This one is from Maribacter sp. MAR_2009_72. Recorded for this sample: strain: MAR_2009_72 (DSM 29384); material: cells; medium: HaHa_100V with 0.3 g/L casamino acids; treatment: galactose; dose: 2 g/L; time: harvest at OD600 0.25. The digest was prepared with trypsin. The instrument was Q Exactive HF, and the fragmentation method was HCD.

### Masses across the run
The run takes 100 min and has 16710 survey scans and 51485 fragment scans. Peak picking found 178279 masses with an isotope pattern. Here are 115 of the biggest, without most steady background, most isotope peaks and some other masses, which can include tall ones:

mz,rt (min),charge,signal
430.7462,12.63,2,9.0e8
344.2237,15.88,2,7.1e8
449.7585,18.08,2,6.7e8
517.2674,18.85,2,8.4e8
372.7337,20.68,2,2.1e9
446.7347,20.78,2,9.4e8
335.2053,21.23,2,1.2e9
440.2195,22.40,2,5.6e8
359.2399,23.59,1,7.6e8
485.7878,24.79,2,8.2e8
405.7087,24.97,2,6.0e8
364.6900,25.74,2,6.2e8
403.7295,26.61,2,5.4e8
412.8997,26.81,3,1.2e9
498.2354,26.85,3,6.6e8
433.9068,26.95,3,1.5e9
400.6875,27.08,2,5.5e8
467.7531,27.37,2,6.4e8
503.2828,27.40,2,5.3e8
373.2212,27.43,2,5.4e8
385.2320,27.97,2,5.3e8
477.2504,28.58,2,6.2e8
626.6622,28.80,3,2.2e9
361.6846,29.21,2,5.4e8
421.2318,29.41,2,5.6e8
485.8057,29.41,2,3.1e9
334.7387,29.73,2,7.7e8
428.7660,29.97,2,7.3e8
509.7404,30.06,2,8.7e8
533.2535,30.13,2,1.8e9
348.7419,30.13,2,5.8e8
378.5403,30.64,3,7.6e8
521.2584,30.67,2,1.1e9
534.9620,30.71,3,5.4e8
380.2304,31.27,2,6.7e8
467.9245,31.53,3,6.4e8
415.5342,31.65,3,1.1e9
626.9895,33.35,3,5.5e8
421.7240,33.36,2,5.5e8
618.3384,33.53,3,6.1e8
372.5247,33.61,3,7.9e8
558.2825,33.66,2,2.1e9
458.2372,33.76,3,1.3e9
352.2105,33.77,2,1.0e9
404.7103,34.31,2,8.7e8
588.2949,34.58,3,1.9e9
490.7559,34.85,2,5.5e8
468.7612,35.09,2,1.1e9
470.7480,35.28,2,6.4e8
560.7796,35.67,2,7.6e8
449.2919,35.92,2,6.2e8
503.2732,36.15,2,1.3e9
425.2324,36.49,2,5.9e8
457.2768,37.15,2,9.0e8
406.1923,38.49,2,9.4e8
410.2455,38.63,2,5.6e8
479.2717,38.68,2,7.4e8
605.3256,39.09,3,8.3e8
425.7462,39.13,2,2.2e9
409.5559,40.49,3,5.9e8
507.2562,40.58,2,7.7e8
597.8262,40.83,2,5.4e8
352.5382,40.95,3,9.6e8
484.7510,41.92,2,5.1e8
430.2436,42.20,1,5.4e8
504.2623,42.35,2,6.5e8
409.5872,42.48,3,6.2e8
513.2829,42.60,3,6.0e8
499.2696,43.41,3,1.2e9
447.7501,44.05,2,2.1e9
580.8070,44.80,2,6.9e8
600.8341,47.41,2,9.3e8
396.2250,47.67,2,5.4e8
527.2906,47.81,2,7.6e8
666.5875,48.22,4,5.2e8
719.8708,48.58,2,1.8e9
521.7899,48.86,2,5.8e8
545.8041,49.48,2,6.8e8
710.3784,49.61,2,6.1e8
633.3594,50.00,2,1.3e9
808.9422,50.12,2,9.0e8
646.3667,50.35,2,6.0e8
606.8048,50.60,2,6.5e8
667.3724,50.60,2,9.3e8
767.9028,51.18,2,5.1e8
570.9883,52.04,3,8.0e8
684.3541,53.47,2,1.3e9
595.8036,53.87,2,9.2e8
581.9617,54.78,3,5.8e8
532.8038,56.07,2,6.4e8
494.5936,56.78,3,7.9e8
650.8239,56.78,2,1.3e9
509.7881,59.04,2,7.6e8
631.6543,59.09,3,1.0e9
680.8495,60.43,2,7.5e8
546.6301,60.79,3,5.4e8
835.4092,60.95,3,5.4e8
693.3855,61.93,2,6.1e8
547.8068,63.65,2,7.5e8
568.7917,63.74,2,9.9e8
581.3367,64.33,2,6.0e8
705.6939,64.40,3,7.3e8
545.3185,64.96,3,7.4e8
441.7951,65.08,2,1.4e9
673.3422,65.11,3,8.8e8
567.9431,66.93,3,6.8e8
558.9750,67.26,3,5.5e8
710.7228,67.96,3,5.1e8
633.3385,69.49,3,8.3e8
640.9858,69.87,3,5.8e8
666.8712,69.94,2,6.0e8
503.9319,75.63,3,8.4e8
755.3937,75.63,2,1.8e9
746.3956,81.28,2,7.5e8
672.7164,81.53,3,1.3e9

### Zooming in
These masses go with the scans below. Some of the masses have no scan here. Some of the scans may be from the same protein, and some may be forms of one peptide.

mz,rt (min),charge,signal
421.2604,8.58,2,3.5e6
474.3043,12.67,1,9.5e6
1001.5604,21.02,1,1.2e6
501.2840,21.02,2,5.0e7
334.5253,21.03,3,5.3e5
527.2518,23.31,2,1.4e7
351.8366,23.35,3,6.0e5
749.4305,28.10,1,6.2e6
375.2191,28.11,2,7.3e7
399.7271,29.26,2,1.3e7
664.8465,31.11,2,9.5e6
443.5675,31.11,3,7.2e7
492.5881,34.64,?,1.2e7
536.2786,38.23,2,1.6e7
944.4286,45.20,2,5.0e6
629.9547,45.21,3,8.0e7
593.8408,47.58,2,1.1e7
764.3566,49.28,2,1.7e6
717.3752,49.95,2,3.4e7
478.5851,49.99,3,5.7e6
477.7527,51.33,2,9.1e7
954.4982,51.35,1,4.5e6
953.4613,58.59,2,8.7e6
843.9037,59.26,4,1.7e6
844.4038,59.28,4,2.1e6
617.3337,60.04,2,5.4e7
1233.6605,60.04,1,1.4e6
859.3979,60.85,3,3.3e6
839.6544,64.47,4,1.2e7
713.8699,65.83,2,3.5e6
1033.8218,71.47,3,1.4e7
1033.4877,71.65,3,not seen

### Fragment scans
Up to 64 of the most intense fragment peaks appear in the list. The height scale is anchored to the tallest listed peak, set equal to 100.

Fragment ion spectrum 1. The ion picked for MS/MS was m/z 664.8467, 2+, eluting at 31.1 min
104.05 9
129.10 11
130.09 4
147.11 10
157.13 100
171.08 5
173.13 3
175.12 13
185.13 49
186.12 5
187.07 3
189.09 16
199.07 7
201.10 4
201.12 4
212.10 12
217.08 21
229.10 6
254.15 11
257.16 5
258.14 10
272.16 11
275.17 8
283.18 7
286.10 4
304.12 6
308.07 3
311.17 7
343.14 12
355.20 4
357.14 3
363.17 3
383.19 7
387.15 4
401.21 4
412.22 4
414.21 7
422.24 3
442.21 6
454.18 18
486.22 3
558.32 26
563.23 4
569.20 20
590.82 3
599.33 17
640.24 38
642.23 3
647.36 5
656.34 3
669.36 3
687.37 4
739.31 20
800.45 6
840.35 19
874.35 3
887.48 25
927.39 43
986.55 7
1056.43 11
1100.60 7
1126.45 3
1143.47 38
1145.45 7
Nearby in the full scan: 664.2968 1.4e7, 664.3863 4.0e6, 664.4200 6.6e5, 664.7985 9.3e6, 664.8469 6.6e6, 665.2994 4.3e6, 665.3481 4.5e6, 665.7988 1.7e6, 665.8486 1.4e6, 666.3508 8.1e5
Peptide: MPNVSLEPGKEK (99%)
Protein: TldD protein (SAMN05192540_3636, A0A1H4U1K2, Maribacter dokdonensis)
Peak assignments: 558.32 y5 | 887.48 y8 | 599.33 y11^2 | 343.14 b3 | 129.10 y1-H2O | 147.11 y1 | 258.14 y2-H2O | 104.05 imm. M | 311.17 internal PNV | 414.21 a4 | 986.55 y9 | 1100.60 y10 | 283.18 internal PGK | 442.21 b4 | 229.10 b2 | 800.45 y7 | 201.10 a2 | 130.09 y1-NH3 | 687.37 y6 | 412.22 internal EPGK | 656.34 prec-NH3^2 | 669.36 y6-H2O | 590.82 y11-NH3^2

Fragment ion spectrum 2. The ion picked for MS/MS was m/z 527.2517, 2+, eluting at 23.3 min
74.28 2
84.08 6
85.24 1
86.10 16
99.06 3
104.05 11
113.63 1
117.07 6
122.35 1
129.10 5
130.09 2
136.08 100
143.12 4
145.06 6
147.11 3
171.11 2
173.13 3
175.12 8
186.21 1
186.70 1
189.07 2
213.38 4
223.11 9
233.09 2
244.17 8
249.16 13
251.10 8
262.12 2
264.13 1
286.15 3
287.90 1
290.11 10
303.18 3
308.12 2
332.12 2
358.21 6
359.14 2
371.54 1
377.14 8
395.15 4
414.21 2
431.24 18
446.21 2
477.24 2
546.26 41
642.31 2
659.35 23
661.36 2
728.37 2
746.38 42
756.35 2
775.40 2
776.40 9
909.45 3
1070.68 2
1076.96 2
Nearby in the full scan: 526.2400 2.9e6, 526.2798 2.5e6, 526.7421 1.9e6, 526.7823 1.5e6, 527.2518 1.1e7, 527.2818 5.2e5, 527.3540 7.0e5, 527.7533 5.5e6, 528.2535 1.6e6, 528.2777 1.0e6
Peptide: GSYSIDQQR (99%)
Protein: TldD protein (SAMN05192540_3636, A0A1H4U1K2, Maribacter dokdonensis)
Peak assignments: 136.08 imm. Y | 746.38 y6 | 546.26 y4 | 659.35 y5 | 431.24 y3 | 86.10 imm. L/I | 290.11 b3-H2O | 223.11 internal SY-CO | 175.12 y1 | 251.10 internal SY | 377.14 b4-H2O | 117.07 a2 | 145.06 b2 | 395.15 b4 | 909.45 y7 | 303.18 y2 | 286.15 y2-NH3 | 414.21 y3-NH3 | 728.37 y6-H2O | 233.09 internal SY-H2O | 308.12 b3 | 642.31 y5-NH3

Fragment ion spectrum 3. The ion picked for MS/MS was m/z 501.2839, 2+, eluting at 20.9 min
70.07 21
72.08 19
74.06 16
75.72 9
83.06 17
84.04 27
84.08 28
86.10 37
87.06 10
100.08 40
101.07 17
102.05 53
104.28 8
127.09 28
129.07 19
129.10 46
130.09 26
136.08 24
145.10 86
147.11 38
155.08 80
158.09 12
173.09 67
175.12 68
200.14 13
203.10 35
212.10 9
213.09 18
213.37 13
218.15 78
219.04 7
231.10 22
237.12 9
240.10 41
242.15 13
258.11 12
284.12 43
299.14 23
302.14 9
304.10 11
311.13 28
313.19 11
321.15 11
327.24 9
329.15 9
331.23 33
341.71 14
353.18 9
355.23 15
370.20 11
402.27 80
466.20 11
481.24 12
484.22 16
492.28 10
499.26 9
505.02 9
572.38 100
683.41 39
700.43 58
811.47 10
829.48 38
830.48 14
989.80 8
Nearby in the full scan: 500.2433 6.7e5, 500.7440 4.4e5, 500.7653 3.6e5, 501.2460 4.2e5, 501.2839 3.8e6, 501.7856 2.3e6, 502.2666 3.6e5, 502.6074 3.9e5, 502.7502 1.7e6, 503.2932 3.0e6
Peptide: ATEQAVAIAK (99%)
Protein: TldD protein (SAMN05192540_3636, A0A1H4U1K2, Maribacter dokdonensis)
Peak assignments: 572.38 y6 | 145.10 a2 | 402.27 y4 | 155.08 b2-H2O | 218.15 y2 | 173.09 b2 | 700.43 y7 | 102.05 imm. E | 129.10 y1-H2O | 284.12 b3-H2O | 240.10 internal EQ-H2O | 683.41 y7-NH3 | 147.11 y1 | 86.10 imm. L/I | 203.10 internal TE-CO | 331.23 y3 | 84.08 imm. K-NH3 | 311.13 internal EQA-H2O | 84.04 imm. E-H2O | 130.09 y1-NH3 | 231.10 internal TE | 72.08 imm. V | 213.09 internal TE-H2O | 101.07 imm. Q | 74.06 imm. T | 355.23 internal AVAI | 200.14 y2-H2O | 242.15 internal AVA | 258.11 internal EQ | 370.20 internal QAVA | 811.47 y8-H2O | 492.28 prec-H2O^2 | 302.14 b3 | 329.15 internal EQA

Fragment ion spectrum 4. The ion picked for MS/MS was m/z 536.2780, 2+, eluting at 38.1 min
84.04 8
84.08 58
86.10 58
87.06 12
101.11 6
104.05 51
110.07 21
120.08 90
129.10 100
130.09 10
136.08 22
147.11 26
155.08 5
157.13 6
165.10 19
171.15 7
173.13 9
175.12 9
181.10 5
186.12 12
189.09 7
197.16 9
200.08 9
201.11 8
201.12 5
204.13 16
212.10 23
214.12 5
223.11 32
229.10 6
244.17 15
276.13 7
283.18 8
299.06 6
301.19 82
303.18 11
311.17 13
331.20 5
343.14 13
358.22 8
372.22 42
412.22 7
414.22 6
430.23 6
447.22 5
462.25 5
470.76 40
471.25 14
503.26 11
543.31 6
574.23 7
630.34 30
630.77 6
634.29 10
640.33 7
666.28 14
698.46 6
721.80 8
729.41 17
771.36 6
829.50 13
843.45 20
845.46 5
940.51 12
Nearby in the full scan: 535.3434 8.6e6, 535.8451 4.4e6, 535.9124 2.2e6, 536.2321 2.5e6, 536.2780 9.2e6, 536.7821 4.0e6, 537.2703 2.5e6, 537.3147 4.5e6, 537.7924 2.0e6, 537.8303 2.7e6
Against scan 1, this peptide measures about 257.14 Da lighter. Shared peaks include that scan's b2, b3 and y1. Moved by the same mass: that scan's y5 to 301.19 (y3 here), y6 to 430.23 (y4 here), y7 to 543.31 (y5 here), y8 to 630.34 (y6 here), y9 to 729.41 (y7 here).
Peptide: MPNVSLEPGK (99%)
Protein: TldD protein (SAMN05192540_3636, A0A1H4U1K2, Maribacter dokdonensis)
Peak assignments: 129.10 y1-H2O | 301.19 y3 | 84.08 imm. K-NH3 | 86.10 imm. L/I | 104.05 imm. M | 470.76 y9^2 | 630.34 y6 | 147.11 y1 | 843.45 y8 | 729.41 y7 | 204.13 y2 | 311.17 internal PNV | 343.14 b3 | 186.12 y2-H2O | 940.51 y9 | 87.06 imm. N | 130.09 y1-NH3 | 201.11 a2 | 84.04 imm. E-H2O | 283.18 y3-H2O | 640.33 internal PNVSLE | 412.22 y4-H2O | 229.10 b2 | 430.23 y4 | 101.11 imm. K | 543.31 y5 | 462.25 y9-NH3^2

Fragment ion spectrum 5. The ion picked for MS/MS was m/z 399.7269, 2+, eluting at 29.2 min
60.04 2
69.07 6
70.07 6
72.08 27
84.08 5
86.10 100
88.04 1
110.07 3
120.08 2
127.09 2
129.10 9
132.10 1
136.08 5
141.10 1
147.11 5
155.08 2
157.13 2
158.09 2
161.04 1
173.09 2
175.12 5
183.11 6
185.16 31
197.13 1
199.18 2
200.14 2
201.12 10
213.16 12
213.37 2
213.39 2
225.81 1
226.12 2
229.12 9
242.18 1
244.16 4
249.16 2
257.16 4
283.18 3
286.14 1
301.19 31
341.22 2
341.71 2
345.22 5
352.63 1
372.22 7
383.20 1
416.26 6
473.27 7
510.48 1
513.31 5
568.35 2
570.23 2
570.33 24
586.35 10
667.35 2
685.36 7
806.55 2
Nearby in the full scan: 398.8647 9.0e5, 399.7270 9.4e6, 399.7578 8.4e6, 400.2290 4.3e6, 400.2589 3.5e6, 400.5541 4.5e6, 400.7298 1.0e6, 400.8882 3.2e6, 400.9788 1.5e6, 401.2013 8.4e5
Peptide: IDGPAGLR (99%)
Protein: TldD protein (SAMN05192540_3636, A0A1H4U1K2, Maribacter dokdonensis)
Peak assignments: 86.10 imm. L/I | 570.33 y6 | 201.12 a2 | 229.12 b2 | 685.36 y7 | 70.07 imm. P | 416.26 y4 | 175.12 y1 | 345.22 y3 | 513.31 y5 | 257.16 y5^2 | 155.08 internal GP | 667.35 y7-H2O | 127.09 internal GP-CO | 226.12 internal GPA | 158.09 y1-NH3 | 286.14 b3 | 88.04 imm. D
Likely co-fragmented peptide: VLLTAPGK/2 at m/z 399.76, with 147.11 y1 | 213.16 b2 | 301.19 y3 | 372.22 y4 | 473.27 y5 | 586.35 y6

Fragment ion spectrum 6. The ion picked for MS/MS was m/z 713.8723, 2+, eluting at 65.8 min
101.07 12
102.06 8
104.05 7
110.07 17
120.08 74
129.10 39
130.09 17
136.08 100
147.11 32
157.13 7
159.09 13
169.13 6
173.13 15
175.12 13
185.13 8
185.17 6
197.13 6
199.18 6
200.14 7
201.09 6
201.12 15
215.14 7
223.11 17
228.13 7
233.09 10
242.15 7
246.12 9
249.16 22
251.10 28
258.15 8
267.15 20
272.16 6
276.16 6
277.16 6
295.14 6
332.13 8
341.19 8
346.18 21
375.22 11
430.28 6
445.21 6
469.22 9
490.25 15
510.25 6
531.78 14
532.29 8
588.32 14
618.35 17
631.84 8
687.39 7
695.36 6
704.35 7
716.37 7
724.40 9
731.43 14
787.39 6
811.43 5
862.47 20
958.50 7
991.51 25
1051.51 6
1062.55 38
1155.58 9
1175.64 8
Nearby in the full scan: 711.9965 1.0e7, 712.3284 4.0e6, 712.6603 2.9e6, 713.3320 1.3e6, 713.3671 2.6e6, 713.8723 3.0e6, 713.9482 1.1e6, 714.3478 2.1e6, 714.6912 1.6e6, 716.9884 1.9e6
Peptide: YSIAEMIKDVEK isolated at M+1 (99%)
Protein: TldD protein (SAMN05192540_3636, A0A1H4U1K2, Maribacter dokdonensis)
Peak assignments: 136.08 imm. Y | 129.10 y1-H2O | 1062.55 y9 | 147.11 y1 | 251.10 b2 | 991.51 y8 | 346.18 b3-H2O | 862.47 y7 | 223.11 a2 | 618.35 y5 | 130.09 y1-NH3 | 490.25 y4 | 201.12 internal SI | 173.13 internal SI-CO | 731.43 y6 | 588.32 y10^2 | 531.78 y9^2 | 375.22 y3 | 233.09 b2-H2O | 332.13 internal AEM | 258.15 y2-H2O | 102.06 imm. E | 1175.64 y10 | 631.84 y11^2 | 185.13 internal IA | 104.05 imm. M | 157.13 internal IA-CO | 445.21 internal IAEM | 1051.51 b9 | 272.16 internal SIA | 201.09 internal AE | 276.16 y2

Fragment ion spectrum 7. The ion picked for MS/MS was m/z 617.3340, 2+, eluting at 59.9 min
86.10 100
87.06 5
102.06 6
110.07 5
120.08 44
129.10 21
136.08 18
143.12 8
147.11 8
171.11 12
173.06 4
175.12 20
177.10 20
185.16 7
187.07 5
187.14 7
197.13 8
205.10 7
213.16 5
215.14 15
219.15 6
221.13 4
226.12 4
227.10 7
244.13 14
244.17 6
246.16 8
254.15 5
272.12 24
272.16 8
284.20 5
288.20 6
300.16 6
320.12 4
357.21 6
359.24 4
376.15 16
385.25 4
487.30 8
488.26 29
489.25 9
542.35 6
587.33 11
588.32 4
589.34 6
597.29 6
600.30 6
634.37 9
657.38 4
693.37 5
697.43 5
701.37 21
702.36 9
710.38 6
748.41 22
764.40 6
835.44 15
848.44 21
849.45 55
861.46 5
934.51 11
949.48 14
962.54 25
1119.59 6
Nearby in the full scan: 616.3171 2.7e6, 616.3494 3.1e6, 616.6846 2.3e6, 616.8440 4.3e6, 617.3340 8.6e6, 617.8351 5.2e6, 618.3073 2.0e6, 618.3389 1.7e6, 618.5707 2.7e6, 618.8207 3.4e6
Peptide: N[Deamidated]GVLTNFQAIR (98%)
Protein: TldD protein (SAMN05192540_3636, A0A1H4U1K2, Maribacter dokdonensis)
Peak assignments: 86.10 imm. L/I | 849.45 y7 | 120.08 imm. F | 962.54 y8 | 272.12 b3 | 748.41 y6 | 175.12 y1 | 215.14 internal LT | 244.13 a3 | 634.37 y5 | 487.30 y4 | 197.13 internal LT-H2O | 187.14 internal LT-CO | 185.16 internal VL-CO | 600.30 b6 | 288.20 y2 | 213.16 internal VL | 87.06 imm. N | 359.24 y3 | 173.06 b2

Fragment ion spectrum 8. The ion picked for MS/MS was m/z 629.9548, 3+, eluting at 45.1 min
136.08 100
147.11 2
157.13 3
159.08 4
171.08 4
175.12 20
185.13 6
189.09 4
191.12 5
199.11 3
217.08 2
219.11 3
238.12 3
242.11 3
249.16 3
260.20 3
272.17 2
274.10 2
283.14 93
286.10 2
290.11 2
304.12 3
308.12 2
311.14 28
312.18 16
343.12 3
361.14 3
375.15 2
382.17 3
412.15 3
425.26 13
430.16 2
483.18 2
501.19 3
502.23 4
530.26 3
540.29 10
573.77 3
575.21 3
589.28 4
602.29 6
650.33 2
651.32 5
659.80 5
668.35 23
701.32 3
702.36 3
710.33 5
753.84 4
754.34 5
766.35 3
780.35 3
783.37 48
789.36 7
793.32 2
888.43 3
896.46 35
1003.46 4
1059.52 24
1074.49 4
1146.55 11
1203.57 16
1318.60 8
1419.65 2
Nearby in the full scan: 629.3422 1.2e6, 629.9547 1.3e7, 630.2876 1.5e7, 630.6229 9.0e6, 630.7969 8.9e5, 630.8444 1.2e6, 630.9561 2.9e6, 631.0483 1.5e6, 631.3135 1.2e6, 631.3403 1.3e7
Peptide: YFASTDGSYIDQDIHR (99%)
Protein: TldD protein (SAMN05192540_3636, A0A1H4U1K2, Maribacter dokdonensis)
Peak assignments: 136.08 imm. Y | 283.14 a2 | 783.37 y6 | 896.46 y7 | 311.14 b2 | 1059.52 y8 | 668.35 y5 | 175.12 y1 | 312.18 y2 | 1203.57 y10 | 425.26 y3 | 1146.55 y9 | 540.29 y4 | 1318.60 y11 | 789.36 y14^2 | 602.29 y10^2 | 651.32 y5-NH3 | 710.33 y12^2 | 659.80 y11^2 | 754.34 y13^2 M+1 | 191.12 internal FA-CO | 159.08 internal AS | 753.84 y13^2 | 171.08 internal ST-H2O | 189.09 internal ST | 766.35 y6-NH3 | 219.11 internal FA | 382.17 b3 | 780.35 y14-H2O^2 | 701.32 y12-H2O^2 | 530.26 y8^2 | 361.14 internal STDG | 274.10 internal TDG | 290.11 internal GSY-H2O | 1419.65 y12 | 308.12 internal GSY | 217.08 internal TD | 375.15 internal ASTD

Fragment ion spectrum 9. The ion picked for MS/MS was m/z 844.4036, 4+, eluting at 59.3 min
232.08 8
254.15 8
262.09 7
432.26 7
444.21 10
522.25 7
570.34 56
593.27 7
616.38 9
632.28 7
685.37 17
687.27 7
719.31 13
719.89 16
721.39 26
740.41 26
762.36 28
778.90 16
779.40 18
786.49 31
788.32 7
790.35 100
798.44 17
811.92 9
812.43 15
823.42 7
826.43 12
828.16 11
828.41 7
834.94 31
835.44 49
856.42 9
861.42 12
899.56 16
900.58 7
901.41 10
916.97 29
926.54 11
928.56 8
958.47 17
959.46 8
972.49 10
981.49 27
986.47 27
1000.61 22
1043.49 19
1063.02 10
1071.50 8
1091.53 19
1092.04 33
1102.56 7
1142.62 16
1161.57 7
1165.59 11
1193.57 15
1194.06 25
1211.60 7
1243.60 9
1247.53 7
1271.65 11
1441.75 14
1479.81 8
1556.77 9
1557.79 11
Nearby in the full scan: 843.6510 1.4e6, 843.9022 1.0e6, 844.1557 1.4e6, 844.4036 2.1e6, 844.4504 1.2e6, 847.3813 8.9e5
Peptide: TRENMSAPVGM[Oxidation]GYEYLDGLESEKIDGPAGLR isolated at M+3 (99%)
Protein: TldD protein (SAMN05192540_3636, A0A1H4U1K2, Maribacter dokdonensis)
Peak assignments: 790.35 b7 | 570.34 y6 | 835.44 y16^2 | 1092.04 y20^2 M+1 | 916.97 y17^2 | 762.36 a7 | 981.49 y18^2 | 986.47 b9 | 721.39 y14^2 | 1194.06 y22^2 M+1 | 1091.53 y20^2 | 1043.49 b10 | 779.40 y15^2 M+1 | 958.47 a9 | 685.37 y7 | 798.44 y8 | 1142.62 y11 | 778.90 y15^2 | 1193.57 y22^2 | 1441.75 y14 | 719.31 b6 | 826.43 y16-H2O^2 | 861.42 y24^3 | 1271.65 y12 | 926.54 y9 | 1063.02 y19^2 | 972.49 y18-H2O^2 | 444.21 b8^2 | 1556.77 y15 | 254.15 internal PVG | 1161.57 y22-CH4SO^2 | 632.28 b5 | 522.25 b10^2 | 262.09 internal GM[Oxidation]G | 1247.53 b12

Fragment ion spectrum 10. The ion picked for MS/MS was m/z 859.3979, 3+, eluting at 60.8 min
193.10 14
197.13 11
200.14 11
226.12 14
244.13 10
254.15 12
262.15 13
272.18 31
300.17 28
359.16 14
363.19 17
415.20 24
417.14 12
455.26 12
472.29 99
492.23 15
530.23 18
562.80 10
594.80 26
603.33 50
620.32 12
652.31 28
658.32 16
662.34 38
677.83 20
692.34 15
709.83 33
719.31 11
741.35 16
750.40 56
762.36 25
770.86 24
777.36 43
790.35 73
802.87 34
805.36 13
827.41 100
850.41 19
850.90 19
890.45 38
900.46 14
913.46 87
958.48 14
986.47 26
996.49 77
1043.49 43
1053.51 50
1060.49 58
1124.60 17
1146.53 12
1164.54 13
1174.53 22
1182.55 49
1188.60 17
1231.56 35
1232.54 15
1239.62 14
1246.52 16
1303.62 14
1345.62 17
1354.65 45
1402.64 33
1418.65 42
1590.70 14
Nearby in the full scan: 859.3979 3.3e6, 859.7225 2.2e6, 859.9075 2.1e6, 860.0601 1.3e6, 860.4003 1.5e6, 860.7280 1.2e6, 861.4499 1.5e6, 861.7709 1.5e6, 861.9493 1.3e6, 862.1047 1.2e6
Peptide: TRENMSAPVGMGYEYLDGLESEK (90%)
Protein: TldD protein (SAMN05192540_3636, A0A1H4U1K2, Maribacter dokdonensis)
Peak assignments: 790.35 b7 | 1053.51 y9 | 1182.55 y10 | 1043.49 b10 | 777.36 y7 | 890.45 y8 | 662.34 y6 | 1231.56 b12 | 1402.64 y12 | 986.47 b9 | 762.36 a7 | 1174.53 b11 | 363.19 y3 | 1345.62 y11 | 492.23 y4 | 958.48 a9 | 1590.70 y14 | 1164.54 y10-H2O | 1146.53 a11 | 254.15 internal PVG | 719.31 b6

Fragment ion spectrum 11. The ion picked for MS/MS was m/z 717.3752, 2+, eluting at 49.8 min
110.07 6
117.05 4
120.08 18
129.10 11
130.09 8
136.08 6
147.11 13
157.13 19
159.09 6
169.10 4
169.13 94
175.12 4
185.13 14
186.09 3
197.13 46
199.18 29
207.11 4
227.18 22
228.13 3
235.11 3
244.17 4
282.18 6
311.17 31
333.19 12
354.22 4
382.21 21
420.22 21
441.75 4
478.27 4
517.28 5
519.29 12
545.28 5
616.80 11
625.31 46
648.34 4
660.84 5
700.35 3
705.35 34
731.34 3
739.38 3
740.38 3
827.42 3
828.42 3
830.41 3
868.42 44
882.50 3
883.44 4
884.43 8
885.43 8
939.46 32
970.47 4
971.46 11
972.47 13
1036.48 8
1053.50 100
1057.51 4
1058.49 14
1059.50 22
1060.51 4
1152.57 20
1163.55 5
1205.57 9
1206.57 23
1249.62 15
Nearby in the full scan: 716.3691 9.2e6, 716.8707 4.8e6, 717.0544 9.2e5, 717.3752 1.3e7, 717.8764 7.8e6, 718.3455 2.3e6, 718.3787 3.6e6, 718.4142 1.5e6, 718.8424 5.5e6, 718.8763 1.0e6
Peptide: LAPVNAYGEVSWK (99%)
Protein: TldD protein (SAMN05192540_3636, A0A1H4U1K2, Maribacter dokdonensis)
Peak assignments: 1053.50 y9 | 169.13 internal PV-CO | 625.31 y11^2 | 197.13 internal PV | 868.42 y7 | 705.35 y6 | 939.46 y8 | 311.17 internal PVN | 420.22 y3 | 382.21 internal APVN | 1152.57 y10 | 157.13 a2 | 1249.62 y11 | 185.13 b2 | 147.11 y1 | 519.29 y4 | 333.19 y2 | 129.10 y1-H2O | 616.80 y11-NH3^2 | 1036.48 y9-NH3 | 130.09 y1-NH3 | 159.09 imm. W | 282.18 b3 | 136.08 imm. Y | 545.28 internal PVNAY | 660.84 y12^2 | 207.11 internal AY-CO | 648.34 y5 | 478.27 b5-NH3 | 169.10 internal AP | 186.09 internal NA | 235.11 internal AY

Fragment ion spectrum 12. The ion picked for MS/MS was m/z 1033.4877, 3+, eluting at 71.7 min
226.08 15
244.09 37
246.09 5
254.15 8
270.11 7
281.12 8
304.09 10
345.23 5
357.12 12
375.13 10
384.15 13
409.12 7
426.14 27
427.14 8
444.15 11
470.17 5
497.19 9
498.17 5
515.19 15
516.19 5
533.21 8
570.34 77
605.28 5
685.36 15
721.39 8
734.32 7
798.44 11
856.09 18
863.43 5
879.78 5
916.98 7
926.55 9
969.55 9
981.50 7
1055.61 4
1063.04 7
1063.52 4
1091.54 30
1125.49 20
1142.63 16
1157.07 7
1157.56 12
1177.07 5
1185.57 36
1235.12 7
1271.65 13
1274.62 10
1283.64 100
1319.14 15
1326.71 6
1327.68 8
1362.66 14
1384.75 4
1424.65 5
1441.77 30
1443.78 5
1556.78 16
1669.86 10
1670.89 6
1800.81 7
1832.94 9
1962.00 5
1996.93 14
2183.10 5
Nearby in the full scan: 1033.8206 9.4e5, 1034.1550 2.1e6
Relative to scan 5, this peptide measures about 2300.00 Da heavier. The peaks in common include that scan's y3, y6 and y7.
Peptide: ENMSAPVGMGYEYLDGLESEKIDGPAGLR (99%)
Protein: TldD protein (SAMN05192540_3636, A0A1H4U1K2, Maribacter dokdonensis)
Peak assignments: 1283.64 y24^2 | 570.34 y6 | 244.09 b2 | 1185.57 y22^2 | 1441.77 y14 | 1091.54 y20^2 | 1142.63 y11 | 1556.78 y15 | 515.19 b5-H2O | 226.08 b2-H2O | 1319.14 y25^2 | 685.36 y7 | 1362.66 y26^2 | 1271.65 y12 | 357.12 b3-H2O | 1157.56 y21^2 M+1 | 444.15 b4-H2O | 798.44 y8 | 375.13 b3 | 1669.86 y16 | 1274.62 y24-H2O^2 | 926.55 y9 | 1832.94 y17 | 254.15 internal PVG | 533.21 b5 | 721.39 y14^2 | 916.98 y17^2 | 981.50 y18^2 | 1063.04 y19^2 | 1235.12 y23^2 | 270.11 internal DGP | 1157.07 y21^2 | 1962.00 y18 | 246.09 internal NM | 605.28 internal PVGMGY | 1177.07 y22-NH3^2 | 345.23 y3 | 1384.75 y13

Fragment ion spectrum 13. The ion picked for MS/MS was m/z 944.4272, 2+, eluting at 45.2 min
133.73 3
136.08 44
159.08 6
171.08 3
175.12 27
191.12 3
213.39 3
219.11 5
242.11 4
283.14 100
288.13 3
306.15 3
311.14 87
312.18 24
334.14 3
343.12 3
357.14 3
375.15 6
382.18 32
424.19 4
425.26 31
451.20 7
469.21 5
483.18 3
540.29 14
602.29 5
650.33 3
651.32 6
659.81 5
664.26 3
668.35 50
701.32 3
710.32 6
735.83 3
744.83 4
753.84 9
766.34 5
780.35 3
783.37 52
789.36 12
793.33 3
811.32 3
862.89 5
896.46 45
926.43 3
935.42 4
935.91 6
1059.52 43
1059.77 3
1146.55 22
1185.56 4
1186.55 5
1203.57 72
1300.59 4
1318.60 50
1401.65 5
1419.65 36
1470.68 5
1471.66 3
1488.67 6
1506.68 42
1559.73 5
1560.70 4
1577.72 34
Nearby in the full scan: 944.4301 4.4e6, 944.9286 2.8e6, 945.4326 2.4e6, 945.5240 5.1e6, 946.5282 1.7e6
Same neutral mass as scan 8, at another charge and at about the same time. The peaks in common include that scan's y10, y10^2, y11, y11^2, y12, y12^2, y13^2 and y14^2.
Peptide: YFASTDGSYIDQDIHR (99%)
Protein: TldD protein (SAMN05192540_3636, A0A1H4U1K2, Maribacter dokdonensis)
Peak assignments: 283.14 a2 | 311.14 b2 | 1203.57 y10 | 783.37 y6 | 668.35 y5 | 1318.60 y11 | 896.46 y7 | 136.08 imm. Y | 1059.52 y8 | 1506.68 y13 | 1419.65 y12 | 1577.72 y14 | 382.18 b3 | 425.26 y3 | 175.12 y1 | 312.18 y2 | 1146.55 y9 | 540.29 y4 | 789.36 y14^2 | 753.84 y13^2 | 451.20 b4-H2O | 935.91 prec-NH3^2 | 710.32 y12^2 | 651.32 y5-NH3 | 159.08 internal AS | 375.15 internal ASTD | 1488.67 y13-H2O | 602.29 y10^2 | 862.89 y15^2 | 659.81 y11^2 | 469.21 b4 | 1186.55 y10-NH3 | 219.11 internal FA | 935.42 prec-H2O^2 | 1300.59 y11-H2O | 744.83 y13-H2O^2 | 1185.56 y10-H2O | 780.35 y14-H2O^2 | 288.13 internal FAS-H2O | 650.33 y5-H2O | 306.15 internal FAS | 811.32 b8-H2O | 191.12 internal FA-CO | 701.32 y12-H2O^2

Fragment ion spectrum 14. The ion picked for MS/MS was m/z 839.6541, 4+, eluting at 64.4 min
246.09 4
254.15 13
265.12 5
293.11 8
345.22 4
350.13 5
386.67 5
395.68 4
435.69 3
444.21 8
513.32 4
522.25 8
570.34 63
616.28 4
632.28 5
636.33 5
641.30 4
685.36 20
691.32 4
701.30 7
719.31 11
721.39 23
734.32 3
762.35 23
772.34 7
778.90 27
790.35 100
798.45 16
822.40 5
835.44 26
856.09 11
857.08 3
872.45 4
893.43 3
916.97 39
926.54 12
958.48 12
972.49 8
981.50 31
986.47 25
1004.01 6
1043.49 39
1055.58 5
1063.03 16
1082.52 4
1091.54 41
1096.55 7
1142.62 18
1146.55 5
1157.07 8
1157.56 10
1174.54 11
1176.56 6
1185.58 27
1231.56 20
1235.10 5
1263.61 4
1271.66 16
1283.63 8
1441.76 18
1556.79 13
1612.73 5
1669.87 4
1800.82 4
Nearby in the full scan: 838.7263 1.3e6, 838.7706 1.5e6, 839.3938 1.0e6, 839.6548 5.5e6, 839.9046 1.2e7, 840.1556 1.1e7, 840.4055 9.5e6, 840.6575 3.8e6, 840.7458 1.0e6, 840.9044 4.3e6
Against scan 12, the neutral mass is about 257.15 Da heavier. Recurring here: scan 12's y16, y17^2, y18^2, y19^2, y20^2, y22^2, y23^2 and y24^2. Moved by the same mass: that scan's b3 to 632.28 (b5 here), b5 to 790.35 (b7 here).
Peptide: TRENMSAPVGMGYEYLDGLESEKIDGPAGLR (99%)
Protein: TldD protein (SAMN05192540_3636, A0A1H4U1K2, Maribacter dokdonensis)
Peak assignments: 790.35 b7 | 570.34 y6 | 1091.54 y20^2 | 916.97 y17^2 | 1043.49 b10 | 981.50 y18^2 | 1185.58 y22^2 | 778.90 y15^2 | 835.44 y16^2 | 986.47 b9 | 721.39 y14^2 | 762.35 a7 | 1231.56 b12 | 685.36 y7 | 1441.76 y14 | 1142.62 y11 | 798.45 y8 | 1063.03 y19^2 | 1271.66 y12 | 254.15 internal PVG | 1556.79 y15 | 926.54 y9 | 958.48 a9 | 719.31 b6 | 1174.54 b11 | 856.09 y24^3 | 444.21 b8^2 | 972.49 y18-H2O^2 | 293.11 internal YE | 522.25 b10^2 | 1283.63 y24^2 | 772.34 b7-H2O | 701.30 b6-H2O | 1176.56 y22-H2O^2 | 632.28 b5 | 350.13 internal GYE | 1055.58 y10 | 386.67 b7-H2O^2 | 1235.10 y23^2 | 636.33 y12^2 | 1146.55 a11 | 265.12 internal YE-CO | 691.32 a6 | 616.28 b12^2 | 513.32 y5 | 395.68 b7^2 | 1669.87 y16 | 246.09 internal NM | 345.22 y3 | 1082.52 y20-H2O^2 | 435.69 b8-NH3^2

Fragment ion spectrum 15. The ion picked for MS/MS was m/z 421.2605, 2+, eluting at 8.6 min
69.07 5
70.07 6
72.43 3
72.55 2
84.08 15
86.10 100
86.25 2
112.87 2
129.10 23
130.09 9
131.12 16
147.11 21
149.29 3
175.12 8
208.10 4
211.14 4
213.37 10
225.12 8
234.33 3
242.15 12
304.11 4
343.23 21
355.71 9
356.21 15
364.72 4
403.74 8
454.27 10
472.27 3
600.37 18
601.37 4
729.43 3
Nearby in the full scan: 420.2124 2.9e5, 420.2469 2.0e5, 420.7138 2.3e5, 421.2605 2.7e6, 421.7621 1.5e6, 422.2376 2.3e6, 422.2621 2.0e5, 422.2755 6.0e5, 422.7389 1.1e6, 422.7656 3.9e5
Peptide: IQKEPVK (90%)
Protein: TldD protein (SAMN05192540_3636, A0A1H4U1K2, Maribacter dokdonensis)
Peak assignments: 86.10 imm. L/I | 129.10 y1-H2O | 147.11 y1 | 343.23 y3 | 600.37 y5 | 84.08 imm. K-NH3 | 356.21 y6-NH3^2 | 242.15 b2 | 454.27 y4-H2O | 355.71 y6-H2O^2 | 130.09 y1-NH3 | 225.12 b2-NH3 | 70.07 imm. P | 364.72 y6^2 | 472.27 y4

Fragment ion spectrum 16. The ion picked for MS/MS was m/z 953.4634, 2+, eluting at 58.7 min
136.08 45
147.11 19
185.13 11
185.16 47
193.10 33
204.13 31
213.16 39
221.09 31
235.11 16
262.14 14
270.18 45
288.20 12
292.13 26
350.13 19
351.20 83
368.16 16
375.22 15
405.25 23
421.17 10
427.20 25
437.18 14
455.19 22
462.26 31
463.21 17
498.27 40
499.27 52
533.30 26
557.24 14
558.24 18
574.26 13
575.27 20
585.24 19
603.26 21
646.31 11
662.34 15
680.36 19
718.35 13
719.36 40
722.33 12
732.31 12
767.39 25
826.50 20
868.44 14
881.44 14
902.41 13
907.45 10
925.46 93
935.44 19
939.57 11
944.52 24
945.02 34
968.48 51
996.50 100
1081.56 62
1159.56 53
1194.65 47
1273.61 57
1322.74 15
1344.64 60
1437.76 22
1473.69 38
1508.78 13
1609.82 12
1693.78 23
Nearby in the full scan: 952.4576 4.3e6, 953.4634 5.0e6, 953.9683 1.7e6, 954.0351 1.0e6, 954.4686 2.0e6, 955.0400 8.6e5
Peptide: VLGYEANYAGTSFASLDK (99%)
Protein: TldD protein (SAMN05192540_3636, A0A1H4U1K2, Maribacter dokdonensis)
Peak assignments: 996.50 y10 | 925.46 y9 | 1344.64 y13 | 1273.61 y12 | 1159.56 y11 | 185.16 a2 | 270.18 b3 | 136.08 imm. Y | 213.16 b2 | 1473.69 y14 | 193.10 internal GY-CO | 462.26 y4 | 221.09 internal GY | 292.13 internal YAG | 533.30 y5 | 767.39 y7 | 1693.78 y16 | 680.36 y6 | 147.11 y1 | 350.13 internal GYE | 235.11 internal YA | 375.22 y3 | 262.14 y2 | 868.44 y8 | 421.17 internal GYEA | 907.45 y9-H2O

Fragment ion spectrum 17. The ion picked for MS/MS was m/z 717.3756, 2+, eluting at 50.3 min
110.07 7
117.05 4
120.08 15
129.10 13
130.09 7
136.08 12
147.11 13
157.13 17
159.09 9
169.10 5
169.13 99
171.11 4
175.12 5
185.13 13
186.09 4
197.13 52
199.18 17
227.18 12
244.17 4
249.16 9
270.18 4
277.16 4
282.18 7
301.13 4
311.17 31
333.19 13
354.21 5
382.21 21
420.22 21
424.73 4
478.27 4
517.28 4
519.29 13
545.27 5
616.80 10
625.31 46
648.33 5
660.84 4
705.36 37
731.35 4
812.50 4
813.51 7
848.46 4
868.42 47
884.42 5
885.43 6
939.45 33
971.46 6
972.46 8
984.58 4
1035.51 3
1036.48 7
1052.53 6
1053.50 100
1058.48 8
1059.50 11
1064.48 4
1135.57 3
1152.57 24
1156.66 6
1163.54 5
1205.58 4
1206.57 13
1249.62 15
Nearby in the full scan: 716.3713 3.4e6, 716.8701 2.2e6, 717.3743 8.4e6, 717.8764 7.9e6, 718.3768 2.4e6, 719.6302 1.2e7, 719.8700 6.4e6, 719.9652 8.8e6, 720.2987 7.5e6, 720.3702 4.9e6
Same precursor as scan 11. Recurring here: scan 11's y6, y7, y8, y9, y10, y11, y11^2 and y12^2.
Peptide: LAPVNAYGEVSWK (99%)
Protein: TldD protein (SAMN05192540_3636, A0A1H4U1K2, Maribacter dokdonensis)
Peak assignments: 1053.50 y9 | 169.13 internal PV-CO | 197.13 internal PV | 868.42 y7 | 625.31 y11^2 | 705.36 y6 | 939.45 y8 | 311.17 internal PVN | 1152.57 y10 | 382.21 internal APVN | 420.22 y3 | 157.13 a2 | 1249.62 y11 | 519.29 y4 | 129.10 y1-H2O | 185.13 b2 | 333.19 y2 | 147.11 y1 | 136.08 imm. Y | 616.80 y11-NH3^2 | 159.09 imm. W | 282.18 b3 | 130.09 y1-NH3 | 545.27 internal PVNAY | 648.33 y5 | 478.27 b5-NH3 | 186.09 internal NA | 660.84 y12^2

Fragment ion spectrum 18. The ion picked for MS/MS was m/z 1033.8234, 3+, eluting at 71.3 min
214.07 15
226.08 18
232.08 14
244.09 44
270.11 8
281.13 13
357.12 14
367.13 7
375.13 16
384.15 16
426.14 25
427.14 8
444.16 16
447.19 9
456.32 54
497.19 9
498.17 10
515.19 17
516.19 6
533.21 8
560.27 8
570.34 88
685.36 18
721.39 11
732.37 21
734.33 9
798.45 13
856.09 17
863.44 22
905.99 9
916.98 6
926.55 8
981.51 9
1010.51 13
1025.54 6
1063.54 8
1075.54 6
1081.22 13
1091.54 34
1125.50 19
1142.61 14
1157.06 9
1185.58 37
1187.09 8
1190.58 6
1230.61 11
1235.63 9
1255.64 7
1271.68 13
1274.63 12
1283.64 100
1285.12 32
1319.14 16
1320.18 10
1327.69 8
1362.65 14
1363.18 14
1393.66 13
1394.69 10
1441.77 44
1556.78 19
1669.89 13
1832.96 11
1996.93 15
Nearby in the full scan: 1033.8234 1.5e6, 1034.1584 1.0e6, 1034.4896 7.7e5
Peptide: ENMSAPVGMGYEYLDGLESEKIDGPAGLR isolated at M+1 (99%)
Protein: TldD protein (SAMN05192540_3636, A0A1H4U1K2, Maribacter dokdonensis)
Peak assignments: 1283.64 y24^2 | 570.34 y6 | 244.09 b2 | 1441.77 y14 | 1185.58 y22^2 | 1091.54 y20^2 | 1556.78 y15 | 685.36 y7 | 226.08 b2-H2O | 515.19 b5-H2O | 444.16 b4-H2O | 1319.14 y25^2 | 375.13 b3 | 357.12 b3-H2O | 1362.65 y26^2 | 1142.61 y11 | 798.45 y8 | 1669.89 y16 | 1271.68 y12 | 1274.63 y24-H2O^2 | 1832.96 y17 | 721.39 y14^2 | 981.51 y18^2 | 1157.06 y21^2 | 270.11 internal DGP | 926.55 y9 | 533.21 b5 | 916.98 y17^2

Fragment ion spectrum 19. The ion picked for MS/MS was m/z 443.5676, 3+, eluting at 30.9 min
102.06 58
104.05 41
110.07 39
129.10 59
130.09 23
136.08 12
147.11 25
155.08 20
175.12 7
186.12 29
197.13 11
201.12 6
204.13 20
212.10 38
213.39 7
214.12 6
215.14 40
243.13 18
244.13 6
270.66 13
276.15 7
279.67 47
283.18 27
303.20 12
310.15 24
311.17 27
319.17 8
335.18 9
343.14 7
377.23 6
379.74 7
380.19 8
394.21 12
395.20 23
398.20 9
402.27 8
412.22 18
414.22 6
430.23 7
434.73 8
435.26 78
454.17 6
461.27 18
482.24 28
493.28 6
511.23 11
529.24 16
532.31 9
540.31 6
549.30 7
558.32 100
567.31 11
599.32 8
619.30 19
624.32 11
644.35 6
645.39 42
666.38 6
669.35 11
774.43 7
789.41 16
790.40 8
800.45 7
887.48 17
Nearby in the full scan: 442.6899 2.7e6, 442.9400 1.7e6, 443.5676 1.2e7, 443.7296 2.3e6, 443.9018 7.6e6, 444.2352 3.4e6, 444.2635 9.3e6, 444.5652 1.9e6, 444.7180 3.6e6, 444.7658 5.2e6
Same neutral mass as scan 1, at another charge and at about the same time. Shared peaks include scan 1's b3, y1, y5, y7, y8 and y11^2.
Peptide: MPNVSLEPGKEK (99%)
Protein: TldD protein (SAMN05192540_3636, A0A1H4U1K2, Maribacter dokdonensis)
Peak assignments: 558.32 y5 | 129.10 y1-H2O | 102.06 imm. E | 279.67 y5^2 | 104.05 imm. M | 311.17 internal PNV | 283.18 internal PGK | 147.11 y1 | 130.09 y1-NH3 | 461.27 y4 | 412.22 internal EPGK | 887.48 y8 | 529.24 b5 | 270.66 y5-H2O^2 | 511.23 b5-H2O | 669.35 y6-H2O | 624.32 b6-H2O | 398.20 internal PNVS | 335.18 y6-H2O^2 | 599.32 y11^2 | 343.14 b3 | 276.15 y2 | 800.45 y7 | 540.31 y5-H2O

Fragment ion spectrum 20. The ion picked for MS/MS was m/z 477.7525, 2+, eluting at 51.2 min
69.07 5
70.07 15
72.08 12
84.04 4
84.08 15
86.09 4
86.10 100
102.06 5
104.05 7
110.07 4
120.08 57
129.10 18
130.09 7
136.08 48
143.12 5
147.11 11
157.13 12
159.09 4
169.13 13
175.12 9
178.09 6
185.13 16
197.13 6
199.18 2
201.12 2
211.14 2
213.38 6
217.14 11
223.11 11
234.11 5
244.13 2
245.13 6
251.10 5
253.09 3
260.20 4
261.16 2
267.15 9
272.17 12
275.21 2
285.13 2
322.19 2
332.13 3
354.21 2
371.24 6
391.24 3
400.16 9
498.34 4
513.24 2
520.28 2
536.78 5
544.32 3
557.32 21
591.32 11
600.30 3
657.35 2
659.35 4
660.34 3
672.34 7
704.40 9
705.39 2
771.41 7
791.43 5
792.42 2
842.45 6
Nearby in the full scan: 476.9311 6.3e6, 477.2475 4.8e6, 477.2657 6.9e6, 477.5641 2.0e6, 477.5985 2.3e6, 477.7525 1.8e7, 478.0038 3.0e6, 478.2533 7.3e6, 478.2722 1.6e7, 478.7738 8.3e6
Peptide: YSIAEMIK (99%)
Protein: TldD protein (SAMN05192540_3636, A0A1H4U1K2, Maribacter dokdonensis)
Peak assignments: 86.10 imm. L/I | 136.08 imm. Y | 129.10 y1-H2O | 84.08 imm. K-NH3 | 591.32 y5 | 223.11 a2 | 147.11 y1 | 704.40 y6 | 130.09 y1-NH3 | 104.05 imm. M | 791.43 y7 | 251.10 b2 | 102.06 imm. E | 84.04 imm. E-H2O | 260.20 y2 | 332.13 internal AEM | 391.24 y3 | 520.28 y4
Likely co-fragmented peptide: IAVDWPVR/2 at m/z 478.27, with 175.12 y1 | 185.13 b2 | 371.24 y3 | 557.32 y4 | 672.34 y5 | 771.41 y6 | 842.45 y7

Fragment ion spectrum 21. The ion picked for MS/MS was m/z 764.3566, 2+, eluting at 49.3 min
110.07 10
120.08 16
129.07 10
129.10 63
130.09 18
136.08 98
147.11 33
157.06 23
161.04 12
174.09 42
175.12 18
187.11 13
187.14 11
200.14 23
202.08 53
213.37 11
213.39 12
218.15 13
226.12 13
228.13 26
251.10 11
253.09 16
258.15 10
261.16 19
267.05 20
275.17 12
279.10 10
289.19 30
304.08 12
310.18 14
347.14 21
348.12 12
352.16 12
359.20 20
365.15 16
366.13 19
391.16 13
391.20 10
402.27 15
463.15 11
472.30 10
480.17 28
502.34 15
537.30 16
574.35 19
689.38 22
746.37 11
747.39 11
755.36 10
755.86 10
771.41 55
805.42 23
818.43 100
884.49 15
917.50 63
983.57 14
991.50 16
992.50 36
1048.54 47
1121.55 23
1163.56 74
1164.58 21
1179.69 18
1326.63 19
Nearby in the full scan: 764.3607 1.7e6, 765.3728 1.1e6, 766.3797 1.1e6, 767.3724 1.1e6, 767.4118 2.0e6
Peptide: NSYDMVEDATIAAK (99%)
Protein: TldD protein (SAMN05192540_3636, A0A1H4U1K2, Maribacter dokdonensis)
Peak assignments: 818.43 y8 | 136.08 imm. Y | 1163.56 y11 | 917.50 y9 | 129.10 y1-H2O | 202.08 b2 | 1048.54 y10 | 174.09 a2 | 147.11 y1 | 289.19 y3 | 480.17 b4 | 200.14 y2-H2O | 689.38 y7 | 347.14 b3-H2O | 1326.63 y12 | 574.35 y6 | 366.13 internal SYD | 130.09 y1-NH3 | 365.15 b3 | 402.27 y4 | 218.15 y2 | 348.12 b3-NH3 | 251.10 internal SY | 463.15 b4-NH3 | 279.10 internal YD

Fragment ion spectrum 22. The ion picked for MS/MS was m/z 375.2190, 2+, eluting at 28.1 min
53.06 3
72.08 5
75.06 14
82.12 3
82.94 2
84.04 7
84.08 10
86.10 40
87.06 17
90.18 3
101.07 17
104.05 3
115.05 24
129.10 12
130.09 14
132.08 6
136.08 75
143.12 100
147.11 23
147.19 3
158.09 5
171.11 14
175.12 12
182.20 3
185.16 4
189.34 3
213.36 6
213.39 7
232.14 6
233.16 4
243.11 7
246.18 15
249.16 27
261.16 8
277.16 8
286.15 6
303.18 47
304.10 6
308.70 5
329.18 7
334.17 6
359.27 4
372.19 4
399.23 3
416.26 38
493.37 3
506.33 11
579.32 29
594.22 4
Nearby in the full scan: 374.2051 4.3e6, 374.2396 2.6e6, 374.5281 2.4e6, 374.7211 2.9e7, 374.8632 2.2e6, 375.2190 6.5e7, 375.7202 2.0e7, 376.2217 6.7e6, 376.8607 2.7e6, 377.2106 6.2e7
Peptide: GIYIAGR (99%)
Protein: TldD protein (SAMN05192540_3636, A0A1H4U1K2, Maribacter dokdonensis)
Peak assignments: 143.12 a2 | 136.08 imm. Y | 303.18 y3 | 86.10 imm. L/I | 416.26 y4 | 579.32 y5 | 249.16 internal IY-CO | 171.11 b2 | 175.12 y1 | 277.16 internal IY | 232.14 y2 | 286.15 y3-NH3 | 334.17 b3 | 158.09 y1-NH3 | 399.23 y4-NH3

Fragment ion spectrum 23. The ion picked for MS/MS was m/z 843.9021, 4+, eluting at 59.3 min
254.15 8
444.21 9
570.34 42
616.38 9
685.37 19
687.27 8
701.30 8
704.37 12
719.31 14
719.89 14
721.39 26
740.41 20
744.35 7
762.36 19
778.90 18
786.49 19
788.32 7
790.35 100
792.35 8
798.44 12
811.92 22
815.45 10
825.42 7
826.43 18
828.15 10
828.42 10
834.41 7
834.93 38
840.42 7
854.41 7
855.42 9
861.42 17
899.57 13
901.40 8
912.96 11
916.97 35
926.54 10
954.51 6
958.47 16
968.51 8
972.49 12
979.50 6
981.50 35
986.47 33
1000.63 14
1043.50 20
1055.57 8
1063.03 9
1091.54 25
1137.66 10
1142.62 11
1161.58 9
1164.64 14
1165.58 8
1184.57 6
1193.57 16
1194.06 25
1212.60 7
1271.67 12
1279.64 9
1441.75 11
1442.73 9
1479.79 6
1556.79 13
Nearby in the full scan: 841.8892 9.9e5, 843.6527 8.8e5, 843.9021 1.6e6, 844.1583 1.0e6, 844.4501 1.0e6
Peptide: TRENMSAPVGM[Oxidation]GYEYLDGLESEKIDGPAGLR isolated at M+1 (99%)
Protein: TldD protein (SAMN05192540_3636, A0A1H4U1K2, Maribacter dokdonensis)
Peak assignments: 790.35 b7 | 570.34 y6 | 981.50 y18^2 | 916.97 y17^2 | 986.47 b9 | 721.39 y14^2 | 1091.54 y20^2 | 1043.50 b10 | 762.36 a7 | 685.37 y7 | 826.43 y16-H2O^2 | 778.90 y15^2 | 861.42 y24^3 | 958.47 a9 | 1193.57 y22^2 | 719.31 b6 | 1556.79 y15 | 1271.67 y12 | 798.44 y8 | 972.49 y18-H2O^2 | 1142.62 y11 | 1441.75 y14 | 926.54 y9 | 444.21 b8^2 | 1161.58 y22-CH4SO^2 | 1063.03 y19^2 | 701.30 b6-H2O | 254.15 internal PVG | 1184.57 y22-H2O^2

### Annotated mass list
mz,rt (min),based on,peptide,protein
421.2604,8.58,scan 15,IQKEPVK,TldD protein (A0A1H4U1K2)
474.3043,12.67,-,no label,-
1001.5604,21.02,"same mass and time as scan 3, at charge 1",ATEQAVAIAK,TldD protein (A0A1H4U1K2)
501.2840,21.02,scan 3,ATEQAVAIAK,TldD protein (A0A1H4U1K2)
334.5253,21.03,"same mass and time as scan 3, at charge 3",ATEQAVAIAK,TldD protein (A0A1H4U1K2)
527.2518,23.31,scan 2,GSYSIDQQR,TldD protein (A0A1H4U1K2)
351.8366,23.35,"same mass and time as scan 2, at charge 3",GSYSIDQQR,TldD protein (A0A1H4U1K2)
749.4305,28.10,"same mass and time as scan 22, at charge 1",GIYIAGR,TldD protein (A0A1H4U1K2)
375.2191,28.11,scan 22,GIYIAGR,TldD protein (A0A1H4U1K2)
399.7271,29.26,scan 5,IDGPAGLR,TldD protein (A0A1H4U1K2)
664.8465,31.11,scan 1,MPNVSLEPGKEK,TldD protein (A0A1H4U1K2)
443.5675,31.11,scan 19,MPNVSLEPGKEK,TldD protein (A0A1H4U1K2)
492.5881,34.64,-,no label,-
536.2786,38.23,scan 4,MPNVSLEPGK,TldD protein (A0A1H4U1K2)
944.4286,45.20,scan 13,YFASTDGSYIDQDIHR,TldD protein (A0A1H4U1K2)
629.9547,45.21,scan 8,YFASTDGSYIDQDIHR,TldD protein (A0A1H4U1K2)
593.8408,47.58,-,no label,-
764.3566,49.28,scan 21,NSYDMVEDATIAAK,TldD protein (A0A1H4U1K2)
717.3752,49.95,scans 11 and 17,LAPVNAYGEVSWK,TldD protein (A0A1H4U1K2)
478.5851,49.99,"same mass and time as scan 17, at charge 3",LAPVNAYGEVSWK,TldD protein (A0A1H4U1K2)
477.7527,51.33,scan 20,YSIAEMIK,TldD protein (A0A1H4U1K2)
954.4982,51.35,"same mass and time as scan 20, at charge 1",YSIAEMIK,TldD protein (A0A1H4U1K2)
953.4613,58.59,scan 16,VLGYEANYAGTSFASLDK,TldD protein (A0A1H4U1K2)
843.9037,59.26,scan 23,TRENMSAPVGM[Oxidation]GYEYLDGLESEKIDGPAGLR isolated at M+1,TldD protein (A0A1H4U1K2)
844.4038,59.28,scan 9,TRENMSAPVGM[Oxidation]GYEYLDGLESEKIDGPAGLR isolated at M+3,TldD protein (A0A1H4U1K2)
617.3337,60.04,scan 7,N[Deamidated]GVLTNFQAIR,TldD protein (A0A1H4U1K2)
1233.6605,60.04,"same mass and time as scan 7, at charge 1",N[Deamidated]GVLTNFQAIR,TldD protein (A0A1H4U1K2)
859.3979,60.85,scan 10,TRENMSAPVGMGYEYLDGLESEK,TldD protein (A0A1H4U1K2)
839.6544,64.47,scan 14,TRENMSAPVGMGYEYLDGLESEKIDGPAGLR,TldD protein (A0A1H4U1K2)
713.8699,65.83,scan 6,YSIAEMIKDVEK isolated at M+1,TldD protein (A0A1H4U1K2)
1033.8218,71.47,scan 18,ENMSAPVGMGYEYLDGLESEKIDGPAGLR isolated at M+1,TldD protein (A0A1H4U1K2)
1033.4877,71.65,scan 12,ENMSAPVGMGYEYLDGLESEKIDGPAGLR,TldD protein (A0A1H4U1K2)

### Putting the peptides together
- Scans 1, 2, 3, 4, 5, 6, 7, 8, 9, 10, 11, 12, 13, 14, 15, 16, 17, 18, 19, 20, 21, 22 and 23: 17 peptides of TldD protein (SAMN05192540_3636, A0A1H4U1K2, Maribacter dokdonensis). These scans cover residues 118-127, 132-151, 197-212, 231-261, 265-278, 320-337, 382-392 and 420-459 of its 546 residues.